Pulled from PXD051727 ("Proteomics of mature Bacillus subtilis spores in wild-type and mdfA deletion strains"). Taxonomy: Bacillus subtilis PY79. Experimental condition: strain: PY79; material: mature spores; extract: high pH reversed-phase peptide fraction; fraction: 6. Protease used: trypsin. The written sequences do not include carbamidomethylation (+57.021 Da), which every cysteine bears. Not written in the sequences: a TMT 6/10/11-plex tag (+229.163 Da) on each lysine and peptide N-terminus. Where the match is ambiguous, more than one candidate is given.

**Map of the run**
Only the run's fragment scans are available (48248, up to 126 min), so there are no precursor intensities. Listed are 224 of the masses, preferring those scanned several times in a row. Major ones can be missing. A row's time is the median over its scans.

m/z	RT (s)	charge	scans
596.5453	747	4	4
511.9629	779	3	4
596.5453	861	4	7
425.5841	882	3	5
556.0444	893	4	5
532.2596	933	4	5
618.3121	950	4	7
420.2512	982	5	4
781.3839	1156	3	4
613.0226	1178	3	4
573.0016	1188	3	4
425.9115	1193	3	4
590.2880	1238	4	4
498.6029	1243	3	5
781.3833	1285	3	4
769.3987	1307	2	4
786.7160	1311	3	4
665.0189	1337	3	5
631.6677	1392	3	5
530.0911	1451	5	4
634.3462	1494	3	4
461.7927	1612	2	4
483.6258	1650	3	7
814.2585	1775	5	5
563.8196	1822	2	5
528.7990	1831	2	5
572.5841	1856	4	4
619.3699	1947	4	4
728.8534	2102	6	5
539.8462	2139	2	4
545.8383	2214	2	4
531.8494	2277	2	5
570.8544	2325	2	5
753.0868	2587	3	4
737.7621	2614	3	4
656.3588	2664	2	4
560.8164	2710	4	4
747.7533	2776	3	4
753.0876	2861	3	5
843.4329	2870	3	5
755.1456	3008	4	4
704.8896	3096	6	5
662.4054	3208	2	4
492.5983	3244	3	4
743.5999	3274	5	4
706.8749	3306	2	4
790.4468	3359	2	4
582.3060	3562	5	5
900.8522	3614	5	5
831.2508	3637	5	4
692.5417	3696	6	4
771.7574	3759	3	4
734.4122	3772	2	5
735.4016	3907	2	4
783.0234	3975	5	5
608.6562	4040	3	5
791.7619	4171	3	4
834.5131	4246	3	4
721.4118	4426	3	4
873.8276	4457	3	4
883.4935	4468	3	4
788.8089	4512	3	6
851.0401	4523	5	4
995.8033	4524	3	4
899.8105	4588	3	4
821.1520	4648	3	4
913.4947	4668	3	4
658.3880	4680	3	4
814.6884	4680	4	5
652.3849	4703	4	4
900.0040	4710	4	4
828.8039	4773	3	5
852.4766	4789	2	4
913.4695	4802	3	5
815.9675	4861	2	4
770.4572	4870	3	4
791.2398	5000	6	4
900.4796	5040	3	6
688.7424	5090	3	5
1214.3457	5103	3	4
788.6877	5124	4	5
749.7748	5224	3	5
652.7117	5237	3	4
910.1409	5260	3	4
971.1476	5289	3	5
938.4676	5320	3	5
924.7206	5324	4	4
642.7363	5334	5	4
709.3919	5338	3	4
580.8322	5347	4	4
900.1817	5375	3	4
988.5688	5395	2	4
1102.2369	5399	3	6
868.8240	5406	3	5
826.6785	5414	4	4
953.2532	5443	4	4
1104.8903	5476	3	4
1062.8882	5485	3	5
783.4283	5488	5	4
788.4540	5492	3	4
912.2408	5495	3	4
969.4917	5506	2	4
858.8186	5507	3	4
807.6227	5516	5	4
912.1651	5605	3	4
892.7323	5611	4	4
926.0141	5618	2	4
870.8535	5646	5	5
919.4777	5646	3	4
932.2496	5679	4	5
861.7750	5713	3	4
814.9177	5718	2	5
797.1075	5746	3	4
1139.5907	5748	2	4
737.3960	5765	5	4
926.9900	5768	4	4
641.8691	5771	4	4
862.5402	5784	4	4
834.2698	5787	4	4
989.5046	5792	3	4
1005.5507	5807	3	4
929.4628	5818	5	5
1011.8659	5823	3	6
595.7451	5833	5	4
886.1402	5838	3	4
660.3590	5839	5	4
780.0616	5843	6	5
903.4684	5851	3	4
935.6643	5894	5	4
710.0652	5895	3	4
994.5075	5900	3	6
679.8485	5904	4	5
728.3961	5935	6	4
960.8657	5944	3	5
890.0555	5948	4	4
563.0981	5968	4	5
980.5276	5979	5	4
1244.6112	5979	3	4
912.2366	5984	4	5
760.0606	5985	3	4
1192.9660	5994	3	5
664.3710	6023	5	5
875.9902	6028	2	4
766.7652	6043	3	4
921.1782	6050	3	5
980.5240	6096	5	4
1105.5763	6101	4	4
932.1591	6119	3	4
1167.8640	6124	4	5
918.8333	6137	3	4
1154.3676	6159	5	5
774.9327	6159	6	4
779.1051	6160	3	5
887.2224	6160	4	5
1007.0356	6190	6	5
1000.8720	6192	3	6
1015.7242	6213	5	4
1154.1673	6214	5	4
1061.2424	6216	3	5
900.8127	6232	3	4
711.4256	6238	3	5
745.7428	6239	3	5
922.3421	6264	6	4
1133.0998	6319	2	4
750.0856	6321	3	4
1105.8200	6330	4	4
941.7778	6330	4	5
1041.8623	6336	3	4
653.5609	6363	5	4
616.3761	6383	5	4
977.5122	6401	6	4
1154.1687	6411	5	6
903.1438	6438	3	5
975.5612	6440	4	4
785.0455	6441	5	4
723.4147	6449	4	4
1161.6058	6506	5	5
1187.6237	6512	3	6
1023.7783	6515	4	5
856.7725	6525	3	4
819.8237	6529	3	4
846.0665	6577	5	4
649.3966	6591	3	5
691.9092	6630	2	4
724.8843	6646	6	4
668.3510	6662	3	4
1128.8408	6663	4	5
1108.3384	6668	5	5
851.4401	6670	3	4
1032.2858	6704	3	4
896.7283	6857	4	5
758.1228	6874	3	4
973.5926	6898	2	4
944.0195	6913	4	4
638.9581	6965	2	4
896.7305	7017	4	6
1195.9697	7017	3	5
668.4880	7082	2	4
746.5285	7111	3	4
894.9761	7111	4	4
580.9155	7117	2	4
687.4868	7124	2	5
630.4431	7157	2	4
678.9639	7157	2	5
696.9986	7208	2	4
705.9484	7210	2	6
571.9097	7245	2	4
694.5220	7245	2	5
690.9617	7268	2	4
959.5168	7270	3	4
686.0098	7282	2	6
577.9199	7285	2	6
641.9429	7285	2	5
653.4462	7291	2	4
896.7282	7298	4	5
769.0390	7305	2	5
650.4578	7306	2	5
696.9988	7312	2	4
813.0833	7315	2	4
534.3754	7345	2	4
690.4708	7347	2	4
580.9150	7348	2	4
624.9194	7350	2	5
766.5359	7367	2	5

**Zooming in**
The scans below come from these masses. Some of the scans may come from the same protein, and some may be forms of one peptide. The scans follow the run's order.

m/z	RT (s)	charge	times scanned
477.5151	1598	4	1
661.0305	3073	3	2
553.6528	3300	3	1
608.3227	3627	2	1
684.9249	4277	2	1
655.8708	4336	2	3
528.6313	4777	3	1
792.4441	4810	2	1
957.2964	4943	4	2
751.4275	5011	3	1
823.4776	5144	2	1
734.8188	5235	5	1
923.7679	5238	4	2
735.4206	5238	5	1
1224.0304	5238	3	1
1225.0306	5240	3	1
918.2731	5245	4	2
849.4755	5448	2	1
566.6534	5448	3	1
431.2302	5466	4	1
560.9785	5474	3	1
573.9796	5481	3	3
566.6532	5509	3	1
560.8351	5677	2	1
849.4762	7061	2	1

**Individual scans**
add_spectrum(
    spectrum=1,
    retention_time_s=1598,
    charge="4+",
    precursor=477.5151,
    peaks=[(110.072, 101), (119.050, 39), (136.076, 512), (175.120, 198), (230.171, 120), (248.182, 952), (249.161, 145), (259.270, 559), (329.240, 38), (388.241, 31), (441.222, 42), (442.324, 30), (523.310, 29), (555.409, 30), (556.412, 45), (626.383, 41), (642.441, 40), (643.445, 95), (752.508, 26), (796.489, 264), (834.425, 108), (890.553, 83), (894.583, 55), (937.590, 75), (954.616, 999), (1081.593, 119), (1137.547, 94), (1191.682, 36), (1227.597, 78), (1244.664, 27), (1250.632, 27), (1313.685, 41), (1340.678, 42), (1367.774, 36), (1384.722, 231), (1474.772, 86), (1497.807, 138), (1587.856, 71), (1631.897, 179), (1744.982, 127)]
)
Interpretation: not identified

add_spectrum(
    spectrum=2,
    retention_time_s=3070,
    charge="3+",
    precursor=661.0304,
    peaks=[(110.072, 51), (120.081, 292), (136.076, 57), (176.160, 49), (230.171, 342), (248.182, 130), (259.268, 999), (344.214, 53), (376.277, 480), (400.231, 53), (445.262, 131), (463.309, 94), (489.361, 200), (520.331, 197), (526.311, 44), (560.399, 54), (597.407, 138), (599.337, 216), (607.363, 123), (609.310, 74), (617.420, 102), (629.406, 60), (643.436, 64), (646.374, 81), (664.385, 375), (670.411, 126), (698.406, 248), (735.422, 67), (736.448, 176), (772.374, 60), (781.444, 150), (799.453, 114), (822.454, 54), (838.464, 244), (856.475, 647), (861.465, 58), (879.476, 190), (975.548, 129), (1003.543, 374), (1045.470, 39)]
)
Interpretation: NTPGVTGFVGSAGSGSK
How sure: almost certain
Ions assigned:
mz,ion
376.277,y1
463.309,y2
520.331,y3
607.363,y4
664.385,y5
735.422,y6
822.454,y7
879.476,y8
344.214,b1
445.262,b2
599.337,b4
698.406,b5
799.453,b6
856.475,b7
1003.543,b8
646.374,y5-H2O
861.465,y8-H2O
781.444,b6-H2O
838.464,b7-H2O
670.411,a5
975.548,a8
120.081,imm(F)
230.171,cleaved tag

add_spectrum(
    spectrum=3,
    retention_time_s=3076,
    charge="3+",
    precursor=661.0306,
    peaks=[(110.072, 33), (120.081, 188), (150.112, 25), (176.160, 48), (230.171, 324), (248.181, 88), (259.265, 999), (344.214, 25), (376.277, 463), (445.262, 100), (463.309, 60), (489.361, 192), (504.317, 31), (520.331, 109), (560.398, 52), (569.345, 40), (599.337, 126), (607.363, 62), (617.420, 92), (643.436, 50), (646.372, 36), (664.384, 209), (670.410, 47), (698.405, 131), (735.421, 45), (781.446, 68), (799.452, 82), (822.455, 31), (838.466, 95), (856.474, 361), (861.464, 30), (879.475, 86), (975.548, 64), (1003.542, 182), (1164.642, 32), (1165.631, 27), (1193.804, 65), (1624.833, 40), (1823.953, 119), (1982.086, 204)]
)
Same precursor as scan 2 and at about the same time. Shared peaks include scan 2's y1, y2, y3, y4, y5, y6, y7 and y8.
Interpretation: NTPGVTGFVGSAGSGSK
How sure: almost certain
Ions assigned:
mz,ion
376.277,y1
463.309,y2
520.331,y3
607.363,y4
664.384,y5
735.421,y6
822.455,y7
879.475,y8
344.214,b1
445.262,b2
599.337,b4
698.405,b5
799.452,b6
856.474,b7
1003.542,b8
646.372,y5-H2O
861.464,y8-H2O
781.446,b6-H2O
838.466,b7-H2O
670.410,a5
975.548,a8
120.081,imm(F)
230.171,cleaved tag

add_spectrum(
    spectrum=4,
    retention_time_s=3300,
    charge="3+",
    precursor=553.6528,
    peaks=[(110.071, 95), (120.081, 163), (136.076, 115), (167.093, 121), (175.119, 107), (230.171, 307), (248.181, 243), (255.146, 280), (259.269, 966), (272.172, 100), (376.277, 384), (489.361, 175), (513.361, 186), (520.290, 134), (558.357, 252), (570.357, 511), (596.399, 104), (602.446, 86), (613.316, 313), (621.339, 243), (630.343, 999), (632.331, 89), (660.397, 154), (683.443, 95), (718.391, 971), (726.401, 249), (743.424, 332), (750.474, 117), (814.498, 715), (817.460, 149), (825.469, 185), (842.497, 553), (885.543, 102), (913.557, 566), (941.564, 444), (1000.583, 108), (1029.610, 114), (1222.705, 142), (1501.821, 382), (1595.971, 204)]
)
Interpretation: ERDIVVPTTFPR
How sure: almost certain
Ions assigned:
mz,ion
175.119,y1
272.172,y2
520.290,y4
621.339,y5
718.391,y6
817.460,y7
1029.610,y9
630.343,b3
743.424,b4
842.497,b5
941.564,b6
255.146,y2-NH3
613.316,b3-NH3
726.401,b4-NH3
825.469,b5-NH3
1222.705,b9-H2O
814.498,a5
120.081,imm(F)
230.171,cleaved tag

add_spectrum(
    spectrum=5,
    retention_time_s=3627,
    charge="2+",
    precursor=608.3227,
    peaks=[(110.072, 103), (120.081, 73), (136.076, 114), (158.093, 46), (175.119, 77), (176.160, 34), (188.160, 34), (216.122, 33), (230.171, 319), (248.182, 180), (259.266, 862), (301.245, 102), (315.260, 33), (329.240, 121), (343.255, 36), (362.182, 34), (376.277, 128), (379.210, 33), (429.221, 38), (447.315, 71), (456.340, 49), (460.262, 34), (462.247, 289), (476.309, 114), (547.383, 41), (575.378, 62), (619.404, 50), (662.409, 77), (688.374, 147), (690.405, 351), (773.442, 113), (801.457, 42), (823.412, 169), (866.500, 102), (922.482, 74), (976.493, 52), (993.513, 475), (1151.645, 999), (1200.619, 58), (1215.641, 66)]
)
Interpretation: VFVN[Deamidated]M[Oxidation]FGR
How sure: almost certain
Ions assigned:
mz,ion
175.119,y1
379.210,y3
329.240,b1
476.309,b2
575.378,b3
690.405,b4
158.093,y1-NH3
362.182,y3-NH3
462.247,y4-CH4SO
823.412,y7-CH4SO
773.442,b5-CH4SO
301.245,a1
547.383,a3
662.409,a4
1215.641,p
120.081,imm(F)
230.171,cleaved tag

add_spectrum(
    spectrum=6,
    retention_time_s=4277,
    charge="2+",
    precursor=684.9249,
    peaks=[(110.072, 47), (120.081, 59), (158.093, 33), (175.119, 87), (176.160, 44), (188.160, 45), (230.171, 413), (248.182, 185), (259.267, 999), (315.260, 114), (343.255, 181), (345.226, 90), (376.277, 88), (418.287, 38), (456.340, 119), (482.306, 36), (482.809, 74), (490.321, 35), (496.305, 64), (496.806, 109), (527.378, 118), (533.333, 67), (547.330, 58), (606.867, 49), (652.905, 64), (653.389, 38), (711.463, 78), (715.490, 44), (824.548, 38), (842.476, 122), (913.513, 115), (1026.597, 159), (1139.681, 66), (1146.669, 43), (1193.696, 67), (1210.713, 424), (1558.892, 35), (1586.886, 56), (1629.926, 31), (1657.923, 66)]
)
Interpretation: LIAPSIAEGLR
How sure: almost certain
Ions assigned:
mz,ion
175.119,y1
345.226,y3
842.476,y8
913.513,y9
1026.597,y10
343.255,b1
456.340,b2
527.378,b3
711.463,b5
824.548,b6
158.093,y1-NH3
315.260,a1
230.171,cleaved tag

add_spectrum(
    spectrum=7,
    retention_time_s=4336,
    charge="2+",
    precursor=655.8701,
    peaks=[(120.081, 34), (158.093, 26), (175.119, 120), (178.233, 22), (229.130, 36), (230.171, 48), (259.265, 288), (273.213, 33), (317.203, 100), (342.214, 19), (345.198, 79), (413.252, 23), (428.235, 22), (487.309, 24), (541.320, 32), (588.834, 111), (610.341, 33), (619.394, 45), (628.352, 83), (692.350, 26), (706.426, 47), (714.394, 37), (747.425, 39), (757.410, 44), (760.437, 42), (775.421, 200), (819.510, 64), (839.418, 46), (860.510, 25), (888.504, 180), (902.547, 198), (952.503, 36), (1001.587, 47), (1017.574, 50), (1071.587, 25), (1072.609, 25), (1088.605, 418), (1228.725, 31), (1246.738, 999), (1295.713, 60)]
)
Interpretation: DM[Oxidation]LSFLIAR
How sure: highly likely
Ions assigned:
mz,ion
175.119,y1
619.394,y5
706.426,y6
819.510,y7
345.198,b1
692.350,b4
839.418,b5
952.503,b6
158.093,y1-NH3
229.130,y2-NH3
342.214,y3-NH3
902.547,y8-CH4SO
428.235,b2-CH4SO
541.320,b3-CH4SO
628.352,b4-CH4SO
775.421,b5-CH4SO
888.504,b6-CH4SO
1001.587,b7-CH4SO
317.203,a1
120.081,imm(F)
230.171,cleaved tag

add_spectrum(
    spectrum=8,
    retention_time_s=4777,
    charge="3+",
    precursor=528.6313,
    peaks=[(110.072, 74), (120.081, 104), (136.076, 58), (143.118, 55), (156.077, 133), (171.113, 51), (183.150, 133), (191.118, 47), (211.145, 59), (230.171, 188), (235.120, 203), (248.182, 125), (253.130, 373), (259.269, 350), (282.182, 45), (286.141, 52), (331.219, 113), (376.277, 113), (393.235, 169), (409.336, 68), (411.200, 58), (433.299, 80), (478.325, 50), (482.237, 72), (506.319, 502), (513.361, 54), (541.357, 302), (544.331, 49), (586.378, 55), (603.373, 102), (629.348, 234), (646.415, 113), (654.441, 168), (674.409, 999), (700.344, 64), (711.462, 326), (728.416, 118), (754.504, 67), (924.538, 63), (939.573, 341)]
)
Interpretation: YIPAPIAFASAPH
How sure: almost certain
Ions assigned:
mz,ion
156.077,y1
253.130,y2
411.200,y4
482.237,y5
700.344,y7
393.235,b1
506.319,b2
603.373,b3
674.409,b4
235.120,y2-H2O
478.325,a2
646.415,a4
183.150,int. IP-CO
211.145,int. IP
282.182,int. IPA
110.072,imm(H)
120.081,imm(F)
136.076,imm(Y)
230.171,cleaved tag

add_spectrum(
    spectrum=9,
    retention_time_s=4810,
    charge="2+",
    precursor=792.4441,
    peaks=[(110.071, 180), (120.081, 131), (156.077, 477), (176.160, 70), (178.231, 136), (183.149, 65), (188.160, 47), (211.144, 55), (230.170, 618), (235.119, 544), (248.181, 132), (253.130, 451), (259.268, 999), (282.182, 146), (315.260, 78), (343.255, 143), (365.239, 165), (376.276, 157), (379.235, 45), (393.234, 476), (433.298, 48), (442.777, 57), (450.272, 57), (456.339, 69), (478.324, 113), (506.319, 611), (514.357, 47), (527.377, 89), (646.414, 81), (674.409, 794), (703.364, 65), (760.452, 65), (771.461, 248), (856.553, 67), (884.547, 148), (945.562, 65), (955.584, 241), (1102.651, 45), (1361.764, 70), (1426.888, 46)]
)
Same neutral mass as scan 8, at another charge. Shared peaks include that scan's b1, b2, b4, y1 and y2.
Interpretation: YIPAPIAFASAPH
How sure: almost certain
Ions assigned:
mz,ion
156.077,y1
253.130,y2
393.234,b1
506.319,b2
674.409,b4
771.461,b5
884.547,b6
955.584,b7
1102.651,b8
235.119,y2-H2O
365.239,a1
478.324,a2
646.414,a4
856.553,a6
183.149,int. IP-CO
211.144,int. IP
282.182,int. IPA
379.235,int. IPAP
450.272,int. PAPIA
110.071,imm(H)
120.081,imm(F)
230.170,cleaved tag

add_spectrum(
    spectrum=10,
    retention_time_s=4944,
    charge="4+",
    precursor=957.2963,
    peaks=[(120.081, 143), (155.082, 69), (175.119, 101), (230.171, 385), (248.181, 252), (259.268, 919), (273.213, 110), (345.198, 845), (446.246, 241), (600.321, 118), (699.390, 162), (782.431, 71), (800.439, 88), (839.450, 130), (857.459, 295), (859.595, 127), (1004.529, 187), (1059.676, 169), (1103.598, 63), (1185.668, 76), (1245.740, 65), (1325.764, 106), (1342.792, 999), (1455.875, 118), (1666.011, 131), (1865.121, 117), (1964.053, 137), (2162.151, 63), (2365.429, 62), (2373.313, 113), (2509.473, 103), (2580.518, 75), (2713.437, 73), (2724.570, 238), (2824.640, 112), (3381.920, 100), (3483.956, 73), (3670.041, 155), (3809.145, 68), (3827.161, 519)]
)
Against scan 3, this peptide measures about 1845.09 Da heavier. Moved by the same mass: scan 3's y3 to 2365.429 (y18 here), y5 to 2509.473 (y20 here), y6 to 2580.518 (y21 here), y8 to 2724.570 (y23 here).
Interpretation: NTPGVTGFVGSAGSGSKPTPLLPGEAETILKR
How sure: highly likely
Ions assigned:
mz,ion
175.119,y1
859.595,y5
1059.676,y7
1245.740,y9
1342.792,y10
1455.875,y11
1666.011,y13
2365.429,y18
2509.473,y20
2580.518,y21
2724.570,y23
3381.920,y30
1325.764,y10-NH3
782.431,b6-NH3
839.450,b7-NH3
120.081,imm(F)
230.171,cleaved tag

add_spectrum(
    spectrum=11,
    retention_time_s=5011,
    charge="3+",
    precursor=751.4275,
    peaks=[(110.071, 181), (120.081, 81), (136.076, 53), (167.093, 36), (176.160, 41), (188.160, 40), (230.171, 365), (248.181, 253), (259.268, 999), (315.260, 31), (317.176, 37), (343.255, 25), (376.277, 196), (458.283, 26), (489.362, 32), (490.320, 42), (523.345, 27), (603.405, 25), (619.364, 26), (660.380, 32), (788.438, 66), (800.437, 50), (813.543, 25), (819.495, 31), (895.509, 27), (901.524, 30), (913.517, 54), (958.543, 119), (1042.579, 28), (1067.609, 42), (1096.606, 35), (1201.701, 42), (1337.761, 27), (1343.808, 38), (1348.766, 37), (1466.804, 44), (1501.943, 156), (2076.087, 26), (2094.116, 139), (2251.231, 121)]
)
Interpretation: no reliable match

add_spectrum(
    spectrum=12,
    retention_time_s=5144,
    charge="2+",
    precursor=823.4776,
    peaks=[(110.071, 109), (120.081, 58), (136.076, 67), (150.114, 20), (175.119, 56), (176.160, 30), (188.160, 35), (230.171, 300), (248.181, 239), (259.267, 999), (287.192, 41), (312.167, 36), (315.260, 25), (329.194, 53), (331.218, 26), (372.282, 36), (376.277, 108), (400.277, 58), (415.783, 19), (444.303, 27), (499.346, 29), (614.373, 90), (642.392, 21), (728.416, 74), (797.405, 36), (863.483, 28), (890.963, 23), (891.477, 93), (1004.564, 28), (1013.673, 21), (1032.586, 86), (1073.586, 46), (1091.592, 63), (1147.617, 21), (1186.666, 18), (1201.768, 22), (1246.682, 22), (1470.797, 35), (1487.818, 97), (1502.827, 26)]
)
Interpretation: GLVDNYLSIIPGR
How sure: almost certain
Ions assigned:
mz,ion
175.119,y1
329.194,y3
642.392,y6
1032.586,y9
1147.617,y10
1246.682,y11
287.192,b1
400.277,b2
499.346,b3
614.373,b4
728.416,b5
891.477,b6
1004.564,b7
1091.592,b8
312.167,y3-NH3
1073.586,b8-H2O
1186.666,b9-H2O
372.282,a2
863.483,a6
136.076,imm(Y)
230.171,cleaved tag

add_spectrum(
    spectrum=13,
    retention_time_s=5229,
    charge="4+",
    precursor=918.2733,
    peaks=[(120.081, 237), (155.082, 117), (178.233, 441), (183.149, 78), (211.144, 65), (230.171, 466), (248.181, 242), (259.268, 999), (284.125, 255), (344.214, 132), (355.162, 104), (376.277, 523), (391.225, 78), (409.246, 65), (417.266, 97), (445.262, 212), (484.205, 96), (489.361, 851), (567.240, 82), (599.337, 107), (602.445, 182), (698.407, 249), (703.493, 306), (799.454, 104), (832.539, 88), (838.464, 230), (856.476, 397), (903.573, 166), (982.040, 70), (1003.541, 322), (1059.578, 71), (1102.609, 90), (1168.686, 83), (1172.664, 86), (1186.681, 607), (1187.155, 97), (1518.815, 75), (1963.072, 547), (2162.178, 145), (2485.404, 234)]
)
Relative to scan 10, the neutral mass is about 156.09 Da lighter. Moved by the same mass: scan 10's y5 to 703.493 (y4 here), y7 to 903.573 (y6 here), y10 to 1186.681 (y9 here).
Interpretation: NTPGVTGFVGSAGSGSKPTPLLPGEAETILK
How sure: almost certain
Ions assigned:
mz,ion
376.277,y1
489.361,y2
602.445,y3
703.493,y4
832.539,y5
903.573,y6
1186.681,y9
344.214,b1
445.262,b2
599.337,b4
698.407,b5
799.454,b6
856.476,b7
1003.541,b8
1102.609,b9
1963.072,b17
982.040,b17²⁺
1168.686,y9-H2O
838.464,b7-H2O
417.266,a2
155.082,int. PG
183.149,int. PL-CO
211.144,int. PL
284.125,int. PGE
355.162,int. PGEA
409.246,int. PTPL
484.205,int. PGEAE
120.081,imm(F)
230.171,cleaved tag

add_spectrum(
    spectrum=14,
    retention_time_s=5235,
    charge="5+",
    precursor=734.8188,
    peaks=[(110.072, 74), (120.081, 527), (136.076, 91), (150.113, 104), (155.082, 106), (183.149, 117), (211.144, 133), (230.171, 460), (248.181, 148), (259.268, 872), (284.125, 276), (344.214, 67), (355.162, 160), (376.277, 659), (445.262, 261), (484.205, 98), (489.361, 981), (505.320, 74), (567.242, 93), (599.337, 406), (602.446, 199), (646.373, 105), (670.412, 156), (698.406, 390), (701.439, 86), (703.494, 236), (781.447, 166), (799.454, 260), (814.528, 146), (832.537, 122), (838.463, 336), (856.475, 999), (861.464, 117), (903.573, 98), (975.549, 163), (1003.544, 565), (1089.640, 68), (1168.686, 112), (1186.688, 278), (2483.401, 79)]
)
The same neutral mass as scan 13, in a different charge state and at about the same time. Recurring here: that scan's b8, y1, y2, y3, y4, y5, y6 and y9.
Interpretation: NTPGVTGFVGSAGSGSKPTPLLPGEAETILK
How sure: almost certain
Ions assigned:
mz,ion
376.277,y1
489.361,y2
602.446,y3
703.494,y4
832.537,y5
903.573,y6
1089.640,y8
1186.688,y9
344.214,b1
445.262,b2
599.337,b4
698.406,b5
799.454,b6
856.475,b7
1003.544,b8
814.528,y5-H2O
1168.686,y9-H2O
781.447,b6-H2O
838.463,b7-H2O
670.412,a5
975.549,a8
155.082,int. PG
183.149,int. PL-CO
211.144,int. PL
284.125,int. PGE
355.162,int. PGEA
484.205,int. PGEAE
120.081,imm(F)
230.171,cleaved tag

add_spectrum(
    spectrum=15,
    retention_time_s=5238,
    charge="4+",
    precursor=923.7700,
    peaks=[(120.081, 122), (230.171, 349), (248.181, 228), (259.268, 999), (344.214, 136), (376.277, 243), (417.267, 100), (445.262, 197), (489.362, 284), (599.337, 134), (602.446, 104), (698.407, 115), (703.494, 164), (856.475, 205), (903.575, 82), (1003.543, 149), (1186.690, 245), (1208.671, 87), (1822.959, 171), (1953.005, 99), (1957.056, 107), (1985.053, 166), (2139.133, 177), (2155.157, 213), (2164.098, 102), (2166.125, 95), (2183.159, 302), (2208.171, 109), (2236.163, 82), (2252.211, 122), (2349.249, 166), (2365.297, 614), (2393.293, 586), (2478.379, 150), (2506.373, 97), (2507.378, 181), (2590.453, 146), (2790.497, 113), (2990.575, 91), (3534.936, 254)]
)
Interpretation: unknown

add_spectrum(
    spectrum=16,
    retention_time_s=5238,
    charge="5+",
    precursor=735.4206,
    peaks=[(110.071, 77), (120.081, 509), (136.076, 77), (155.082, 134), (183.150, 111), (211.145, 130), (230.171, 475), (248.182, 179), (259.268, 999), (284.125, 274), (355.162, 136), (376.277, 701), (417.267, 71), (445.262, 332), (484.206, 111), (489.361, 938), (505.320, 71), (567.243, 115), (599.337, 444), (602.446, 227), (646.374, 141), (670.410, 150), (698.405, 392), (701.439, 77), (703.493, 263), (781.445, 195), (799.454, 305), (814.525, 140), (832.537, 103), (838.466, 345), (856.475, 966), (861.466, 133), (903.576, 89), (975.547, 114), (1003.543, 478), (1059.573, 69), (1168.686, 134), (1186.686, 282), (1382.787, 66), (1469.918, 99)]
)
Interpretation: NTPGVTGFVGSAGSGSKPTPLLPGEAETILK with an M+3 precursor
How sure: highly likely
Ions assigned:
mz,ion
376.277,y1
489.361,y2
602.446,y3
703.493,y4
832.537,y5
903.576,y6
1186.686,y9
445.262,b2
599.337,b4
698.405,b5
799.454,b6
856.475,b7
1003.543,b8
814.525,y5-H2O
1168.686,y9-H2O
781.445,b6-H2O
838.466,b7-H2O
417.267,a2
670.410,a5
975.547,a8
155.082,int. PG
183.150,int. PL-CO
211.145,int. PL
284.125,int. PGE
355.162,int. PGEA
484.206,int. PGEAE
120.081,imm(F)
230.171,cleaved tag

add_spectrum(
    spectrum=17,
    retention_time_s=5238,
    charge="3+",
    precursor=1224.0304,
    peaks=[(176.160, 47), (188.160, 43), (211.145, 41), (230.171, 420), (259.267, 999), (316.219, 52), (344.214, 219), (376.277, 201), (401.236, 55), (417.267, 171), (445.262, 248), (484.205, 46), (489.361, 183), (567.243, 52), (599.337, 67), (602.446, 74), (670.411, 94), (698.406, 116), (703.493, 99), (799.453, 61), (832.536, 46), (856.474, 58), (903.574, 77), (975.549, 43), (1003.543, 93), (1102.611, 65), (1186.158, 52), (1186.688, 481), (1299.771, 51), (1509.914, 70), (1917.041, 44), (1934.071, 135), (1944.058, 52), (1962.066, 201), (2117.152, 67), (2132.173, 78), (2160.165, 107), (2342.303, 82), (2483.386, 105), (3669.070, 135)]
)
The same neutral mass as scan 13, at another charge and at about the same time. Recurring here: that scan's b9, y1, y2, y3, y4, y5, y6 and y9.
Interpretation: NTPGVTGFVGSAGSGSKPTPLLPGEAETILK
How sure: almost certain
Ions assigned:
mz,ion
376.277,y1
489.361,y2
602.446,y3
703.493,y4
832.536,y5
903.574,y6
1186.688,y9
1299.771,y10
1509.914,y12
344.214,b1
445.262,b2
599.337,b4
698.406,b5
799.453,b6
856.474,b7
1003.543,b8
1102.611,b9
1186.158,b21²⁺
316.219,a1
417.267,a2
670.411,a5
975.549,a8
211.145,int. PL
484.205,int. PGEAE
230.171,cleaved tag

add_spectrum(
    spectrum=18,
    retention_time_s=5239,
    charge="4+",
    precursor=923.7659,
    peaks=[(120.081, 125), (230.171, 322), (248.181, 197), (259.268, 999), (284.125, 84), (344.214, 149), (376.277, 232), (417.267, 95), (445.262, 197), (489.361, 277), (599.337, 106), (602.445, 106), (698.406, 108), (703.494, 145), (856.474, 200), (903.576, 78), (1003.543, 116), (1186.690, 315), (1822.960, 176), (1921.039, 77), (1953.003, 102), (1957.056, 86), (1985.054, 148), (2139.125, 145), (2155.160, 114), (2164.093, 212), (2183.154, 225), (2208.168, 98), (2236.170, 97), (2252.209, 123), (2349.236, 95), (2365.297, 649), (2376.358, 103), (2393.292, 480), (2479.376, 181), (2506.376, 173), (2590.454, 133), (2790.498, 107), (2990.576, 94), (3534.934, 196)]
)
Interpretation: unknown

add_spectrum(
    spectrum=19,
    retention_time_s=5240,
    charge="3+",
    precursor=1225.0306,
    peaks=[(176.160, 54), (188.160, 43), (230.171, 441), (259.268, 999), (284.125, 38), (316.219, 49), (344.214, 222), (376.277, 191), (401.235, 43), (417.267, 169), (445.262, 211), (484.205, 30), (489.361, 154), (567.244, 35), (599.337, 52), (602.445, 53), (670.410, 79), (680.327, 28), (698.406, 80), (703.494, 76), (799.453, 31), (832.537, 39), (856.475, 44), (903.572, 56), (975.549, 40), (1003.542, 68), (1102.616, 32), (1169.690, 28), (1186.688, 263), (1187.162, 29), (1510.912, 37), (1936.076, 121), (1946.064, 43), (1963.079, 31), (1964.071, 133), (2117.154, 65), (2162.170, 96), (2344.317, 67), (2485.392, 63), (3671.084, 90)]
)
Interpretation: NTPGVTGFVGSAGSGSKPTPLLPGEAETILK with an M+3 precursor
How sure: almost certain
Ions assigned:
mz,ion
376.277,y1
489.361,y2
602.445,y3
703.494,y4
832.537,y5
903.572,y6
1186.688,y9
344.214,b1
445.262,b2
599.337,b4
698.406,b5
799.453,b6
856.475,b7
1003.542,b8
1102.616,b9
1963.079,b17
316.219,a1
417.267,a2
670.410,a5
975.549,a8
284.125,int. PGE
484.205,int. PGEAE
230.171,cleaved tag
1964.071,b17 13C

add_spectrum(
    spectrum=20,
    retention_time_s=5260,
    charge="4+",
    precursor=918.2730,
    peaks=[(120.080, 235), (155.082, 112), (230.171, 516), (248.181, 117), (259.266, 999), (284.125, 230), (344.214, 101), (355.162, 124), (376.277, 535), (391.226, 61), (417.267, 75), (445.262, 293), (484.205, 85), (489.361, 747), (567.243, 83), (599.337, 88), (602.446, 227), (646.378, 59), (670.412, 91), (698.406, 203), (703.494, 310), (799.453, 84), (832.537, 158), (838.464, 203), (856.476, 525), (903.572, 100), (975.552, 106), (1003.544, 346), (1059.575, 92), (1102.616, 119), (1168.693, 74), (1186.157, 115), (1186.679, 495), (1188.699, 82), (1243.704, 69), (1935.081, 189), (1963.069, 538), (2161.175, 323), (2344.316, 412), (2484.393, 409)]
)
The same precursor as scan 13. The peaks in common include that scan's b9, b17, y1, y2, y3, y4, y5 and y6.
Interpretation: NTPGVTGFVGSAGSGSKPTPLLPGEAETILK
How sure: almost certain
Ions assigned:
mz,ion
376.277,y1
489.361,y2
602.446,y3
703.494,y4
832.537,y5
903.572,y6
344.214,b1
445.262,b2
599.337,b4
698.406,b5
799.453,b6
856.476,b7
1003.544,b8
1102.616,b9
1963.069,b17
2161.175,b19
1186.157,b21²⁺
2484.393,b22
838.464,b7-H2O
417.267,a2
670.412,a5
975.552,a8
1935.081,a17
155.082,int. PG
284.125,int. PGE
355.162,int. PGEA
484.205,int. PGEAE
120.080,imm(F)
230.171,cleaved tag

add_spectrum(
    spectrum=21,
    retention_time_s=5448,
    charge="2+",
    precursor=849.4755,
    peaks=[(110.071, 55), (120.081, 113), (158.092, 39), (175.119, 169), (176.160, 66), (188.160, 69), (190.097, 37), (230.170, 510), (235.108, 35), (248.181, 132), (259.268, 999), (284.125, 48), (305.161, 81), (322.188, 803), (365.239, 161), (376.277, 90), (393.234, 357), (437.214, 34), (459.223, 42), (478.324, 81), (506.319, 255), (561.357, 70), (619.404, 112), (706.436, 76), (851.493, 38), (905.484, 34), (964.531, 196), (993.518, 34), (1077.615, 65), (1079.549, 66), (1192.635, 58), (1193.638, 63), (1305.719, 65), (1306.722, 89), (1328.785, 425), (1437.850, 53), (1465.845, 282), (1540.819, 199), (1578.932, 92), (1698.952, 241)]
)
Interpretation: YIISSGNLLADFR
How sure: almost certain
Ions assigned:
mz,ion
175.119,y1
322.188,y2
437.214,y3
905.484,y8
1079.549,y10
1192.635,y11
1305.719,y12
393.234,b1
506.319,b2
619.404,b3
706.436,b4
964.531,b7
1077.615,b8
158.092,y1-NH3
305.161,y2-NH3
365.239,a1
478.324,a2
120.081,imm(F)
230.170,cleaved tag
1193.638,y11 13C
1306.722,y12 13C

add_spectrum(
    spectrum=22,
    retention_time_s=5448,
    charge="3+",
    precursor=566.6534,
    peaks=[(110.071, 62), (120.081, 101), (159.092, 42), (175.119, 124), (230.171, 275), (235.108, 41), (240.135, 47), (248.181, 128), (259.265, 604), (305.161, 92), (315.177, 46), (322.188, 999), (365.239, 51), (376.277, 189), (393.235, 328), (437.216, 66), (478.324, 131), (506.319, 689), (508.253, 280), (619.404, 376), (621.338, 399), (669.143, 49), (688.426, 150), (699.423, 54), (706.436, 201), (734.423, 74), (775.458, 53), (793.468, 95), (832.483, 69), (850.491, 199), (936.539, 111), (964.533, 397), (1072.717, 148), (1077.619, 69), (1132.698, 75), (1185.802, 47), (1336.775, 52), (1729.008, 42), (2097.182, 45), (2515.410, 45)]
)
Same neutral mass as scan 21, in a different charge state and at about the same time. Shared peaks include that scan's b2, b3, b4, b7, b8, y1, y2 and y3.
Interpretation: YIISSGNLLADFR
How sure: almost certain
Ions assigned:
mz,ion
175.119,y1
322.188,y2
437.216,y3
508.253,y4
621.338,y5
734.423,y6
393.235,b1
506.319,b2
619.404,b3
706.436,b4
793.468,b5
850.491,b6
964.533,b7
1077.619,b8
305.161,y2-NH3
688.426,b4-H2O
775.458,b5-H2O
832.483,b6-H2O
365.239,a1
478.324,a2
936.539,a7
120.081,imm(F)
230.171,cleaved tag

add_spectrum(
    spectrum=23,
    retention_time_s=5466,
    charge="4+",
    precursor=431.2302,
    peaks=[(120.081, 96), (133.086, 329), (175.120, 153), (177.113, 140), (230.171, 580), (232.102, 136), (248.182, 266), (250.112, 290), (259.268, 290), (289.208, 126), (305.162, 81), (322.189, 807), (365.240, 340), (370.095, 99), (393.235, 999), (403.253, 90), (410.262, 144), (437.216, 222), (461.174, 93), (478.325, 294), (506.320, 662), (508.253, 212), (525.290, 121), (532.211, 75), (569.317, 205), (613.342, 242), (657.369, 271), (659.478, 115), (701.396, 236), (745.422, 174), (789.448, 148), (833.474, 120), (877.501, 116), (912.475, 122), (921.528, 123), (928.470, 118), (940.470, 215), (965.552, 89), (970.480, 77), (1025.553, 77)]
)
Compared with scan 22, the neutral mass is about 23.95 Da heavier. Shared peaks include that scan's b1, b2, y1 and y2. Moved by the same mass: scan 22's y3 to 461.174, y4 to 532.211.
Interpretation: YIISSGNLLADFR with an aluminium ion in place of three protons (+23.958 Da); the site is not settled
How sure: highly likely
Ions assigned:
mz,ion
175.120,y1
322.189,y2
461.174,y3
532.211,y4
393.235,b1
506.320,b2
305.162,y2-NH3
365.240,a1
478.325,a2
120.081,imm(F)
230.171,cleaved tag

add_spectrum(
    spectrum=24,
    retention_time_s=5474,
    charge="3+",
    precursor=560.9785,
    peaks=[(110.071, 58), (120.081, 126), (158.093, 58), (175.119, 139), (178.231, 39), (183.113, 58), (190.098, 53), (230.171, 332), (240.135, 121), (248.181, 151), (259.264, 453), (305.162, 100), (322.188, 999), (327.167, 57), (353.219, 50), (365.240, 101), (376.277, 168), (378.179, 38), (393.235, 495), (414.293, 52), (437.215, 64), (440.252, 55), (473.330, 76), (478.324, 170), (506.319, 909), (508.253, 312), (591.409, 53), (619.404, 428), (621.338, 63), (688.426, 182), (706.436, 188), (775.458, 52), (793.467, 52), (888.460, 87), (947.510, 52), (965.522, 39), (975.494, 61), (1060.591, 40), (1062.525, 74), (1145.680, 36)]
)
Against scan 21, the neutral mass is about 17.02 Da lighter. Shared peaks include that scan's b1, b2, b3, b4, y1, y2 and y3. Moved by the same mass: scan 21's b7 to 947.510, b8 to 1060.591, y8 to 888.460, y10 to 1062.525.
Interpretation: YIISSGN[Ammonia-loss]LLADFR
How sure: more likely than not
Ions assigned:
mz,ion
175.119,y1
322.188,y2
437.215,y3
508.253,y4
621.338,y5
888.460,y8
975.494,y9
1062.525,y10
393.235,b1
506.319,b2
619.404,b3
706.436,b4
793.467,b5
947.510,b7
1060.591,b8
158.093,y1-NH3
305.162,y2-NH3
688.426,b4-H2O
775.458,b5-H2O
365.240,a1
478.324,a2
591.409,a3
120.081,imm(F)
230.171,cleaved tag

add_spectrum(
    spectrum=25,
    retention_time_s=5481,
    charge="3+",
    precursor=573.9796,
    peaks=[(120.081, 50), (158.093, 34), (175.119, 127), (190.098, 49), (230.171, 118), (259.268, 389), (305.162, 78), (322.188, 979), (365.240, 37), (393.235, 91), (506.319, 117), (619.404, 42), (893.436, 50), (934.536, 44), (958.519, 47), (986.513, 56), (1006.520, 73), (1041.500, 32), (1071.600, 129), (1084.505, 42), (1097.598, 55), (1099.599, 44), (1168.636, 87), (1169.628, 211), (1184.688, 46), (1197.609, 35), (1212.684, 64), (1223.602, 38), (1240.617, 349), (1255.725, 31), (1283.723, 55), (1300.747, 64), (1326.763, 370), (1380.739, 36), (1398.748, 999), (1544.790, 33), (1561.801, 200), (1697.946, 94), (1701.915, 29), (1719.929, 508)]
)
Interpretation: no confident match

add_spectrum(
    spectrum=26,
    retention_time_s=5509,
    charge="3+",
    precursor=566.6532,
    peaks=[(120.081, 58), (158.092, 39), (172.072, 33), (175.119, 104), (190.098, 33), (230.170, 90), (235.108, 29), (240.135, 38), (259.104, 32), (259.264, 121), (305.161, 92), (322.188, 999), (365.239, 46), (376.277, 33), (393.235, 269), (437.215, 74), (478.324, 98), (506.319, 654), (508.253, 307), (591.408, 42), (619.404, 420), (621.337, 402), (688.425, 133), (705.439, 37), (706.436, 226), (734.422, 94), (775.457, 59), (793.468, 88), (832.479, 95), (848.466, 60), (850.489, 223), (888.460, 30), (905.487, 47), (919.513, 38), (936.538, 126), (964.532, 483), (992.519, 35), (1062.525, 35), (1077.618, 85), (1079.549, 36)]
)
The same precursor as scan 22. Recurring here: scan 22's b7, b8, y1, y2, y3, y4, y5 and y6.
Interpretation: YIISSGNLLADFR
How sure: almost certain
Ions assigned:
mz,ion
175.119,y1
322.188,y2
437.215,y3
508.253,y4
621.337,y5
734.422,y6
848.466,y7
905.487,y8
992.519,y9
1079.549,y10
393.235,b1
506.319,b2
619.404,b3
706.436,b4
793.468,b5
850.489,b6
964.532,b7
1077.618,b8
158.092,y1-NH3
305.161,y2-NH3
888.460,y8-NH3
1062.525,y10-NH3
688.425,b4-H2O
775.457,b5-H2O
832.479,b6-H2O
365.239,a1
478.324,a2
591.408,a3
936.538,a7
172.072,int. GN
259.104,int. SGN
120.081,imm(F)
230.170,cleaved tag

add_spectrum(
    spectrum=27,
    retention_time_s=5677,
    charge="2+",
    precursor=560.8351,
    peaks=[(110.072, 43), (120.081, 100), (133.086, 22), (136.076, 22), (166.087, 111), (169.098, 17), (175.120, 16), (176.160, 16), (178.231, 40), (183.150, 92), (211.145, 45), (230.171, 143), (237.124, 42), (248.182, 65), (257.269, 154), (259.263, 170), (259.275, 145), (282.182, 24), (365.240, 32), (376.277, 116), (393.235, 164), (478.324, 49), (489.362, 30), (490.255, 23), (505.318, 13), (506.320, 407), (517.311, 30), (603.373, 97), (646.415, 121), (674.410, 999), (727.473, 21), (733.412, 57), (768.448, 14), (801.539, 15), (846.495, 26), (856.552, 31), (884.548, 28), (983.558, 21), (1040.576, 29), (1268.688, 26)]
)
Compared with scan 8, the neutral mass is about 463.22 Da lighter. Recurring here: that scan's b1, b2, b3 and b4. Moved by the same mass: scan 8's y7 to 237.124 (y2 here).
Interpretation: YIPAPIAF
How sure: almost certain
Ions assigned:
mz,ion
166.087,y1
237.124,y2
393.235,b1
506.320,b2
603.373,b3
674.410,b4
884.548,b6
365.240,a1
478.324,a2
646.415,a4
856.552,a6
169.098,int. PA
183.150,int. IP-CO
211.145,int. IP
282.182,int. IPA
120.081,imm(F)
136.076,imm(Y)
230.171,cleaved tag

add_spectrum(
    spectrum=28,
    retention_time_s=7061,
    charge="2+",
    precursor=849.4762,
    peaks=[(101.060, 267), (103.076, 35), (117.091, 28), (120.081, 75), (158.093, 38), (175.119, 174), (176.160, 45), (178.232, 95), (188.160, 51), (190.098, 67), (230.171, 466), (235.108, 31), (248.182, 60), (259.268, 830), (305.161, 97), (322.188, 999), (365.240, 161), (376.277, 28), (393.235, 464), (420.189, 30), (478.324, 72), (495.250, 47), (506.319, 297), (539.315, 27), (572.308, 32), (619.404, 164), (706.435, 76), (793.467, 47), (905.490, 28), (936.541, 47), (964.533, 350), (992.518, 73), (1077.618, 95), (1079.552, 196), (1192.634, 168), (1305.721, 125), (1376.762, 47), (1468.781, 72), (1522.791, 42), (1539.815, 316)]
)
Same neutral mass as scan 26, at another charge, but 26 min later. Shared peaks include that scan's b5, b7, b8, y1, y2, y8, y9 and y10.
Interpretation: YIISSGNLLADFR
How sure: almost certain
Ions assigned:
mz,ion
175.119,y1
322.188,y2
905.490,y8
992.518,y9
1079.552,y10
1192.634,y11
1305.721,y12
393.235,b1
506.319,b2
619.404,b3
706.435,b4
793.467,b5
964.533,b7
1077.618,b8
1376.762,b11
158.093,y1-NH3
305.161,y2-NH3
420.189,y3-NH3
365.240,a1
478.324,a2
936.541,a7
120.081,imm(F)
230.171,cleaved tag

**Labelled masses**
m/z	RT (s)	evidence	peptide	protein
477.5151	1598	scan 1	unknown	-
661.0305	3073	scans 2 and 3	NTPGVTGFVGSAGSGSK	nusG
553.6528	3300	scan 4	ERDIVVPTTFPR	yjqC
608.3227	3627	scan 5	VFVN[Deamidated]M[Oxidation]FGR	nusG
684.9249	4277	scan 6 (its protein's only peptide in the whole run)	LIAPSIAEGLR	mtlD (rests on one peptide)
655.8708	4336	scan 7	DM[Oxidation]LSFLIAR	yjqC (or a close relative)
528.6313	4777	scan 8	YIPAPIAFASAPH	yjqC
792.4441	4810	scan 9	YIPAPIAFASAPH	yjqC
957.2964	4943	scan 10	NTPGVTGFVGSAGSGSKPTPLLPGEAETILKR	nusG
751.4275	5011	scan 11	unknown	-
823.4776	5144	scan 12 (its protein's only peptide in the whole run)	GLVDNYLSIIPGR	tagB (rests on one peptide)
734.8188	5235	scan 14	NTPGVTGFVGSAGSGSKPTPLLPGEAETILK	nusG
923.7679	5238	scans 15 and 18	unknown	-
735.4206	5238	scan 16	NTPGVTGFVGSAGSGSKPTPLLPGEAETILK with an M+3 precursor	nusG
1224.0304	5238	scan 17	NTPGVTGFVGSAGSGSKPTPLLPGEAETILK	nusG
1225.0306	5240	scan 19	NTPGVTGFVGSAGSGSKPTPLLPGEAETILK with an M+3 precursor	nusG
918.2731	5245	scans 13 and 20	NTPGVTGFVGSAGSGSKPTPLLPGEAETILK	nusG
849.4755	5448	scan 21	YIISSGNLLADFR	yjqC
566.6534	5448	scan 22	YIISSGNLLADFR	yjqC
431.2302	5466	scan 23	YIISSGNLLADFR + an aluminium ion in place of three protons (+23.958 Da) (site open)	yjqC
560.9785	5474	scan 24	YIISSGN[Ammonia-loss]LLADFR (uncertain)	yjqC, if the peptide is right
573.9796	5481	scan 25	unknown	-
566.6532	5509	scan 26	YIISSGNLLADFR	yjqC
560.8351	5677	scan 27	YIPAPIAF	yjqC
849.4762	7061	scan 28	YIISSGNLLADFR	yjqC

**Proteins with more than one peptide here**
- Scans 2, 3, 5, 10, 13, 14, 16, 17, 19 and 20: 4 peptides of Transcription termination/antitermination protein NusG (nusG, Q06795). These scans cover residues 81-112 and 156-163 of its 177 residues.
- Scans 4, 7, 8, 9, 21, 22, 23, 26, 27 and 28: 5 peptides of Uncharacterized protein YjqC (yjqC, O34423). These scans cover residues 132-144, 171-179, 198-209 and 248-260 of its 278 residues. 1 of the peptides could also come from a close relative. Scan 24 may belong here too.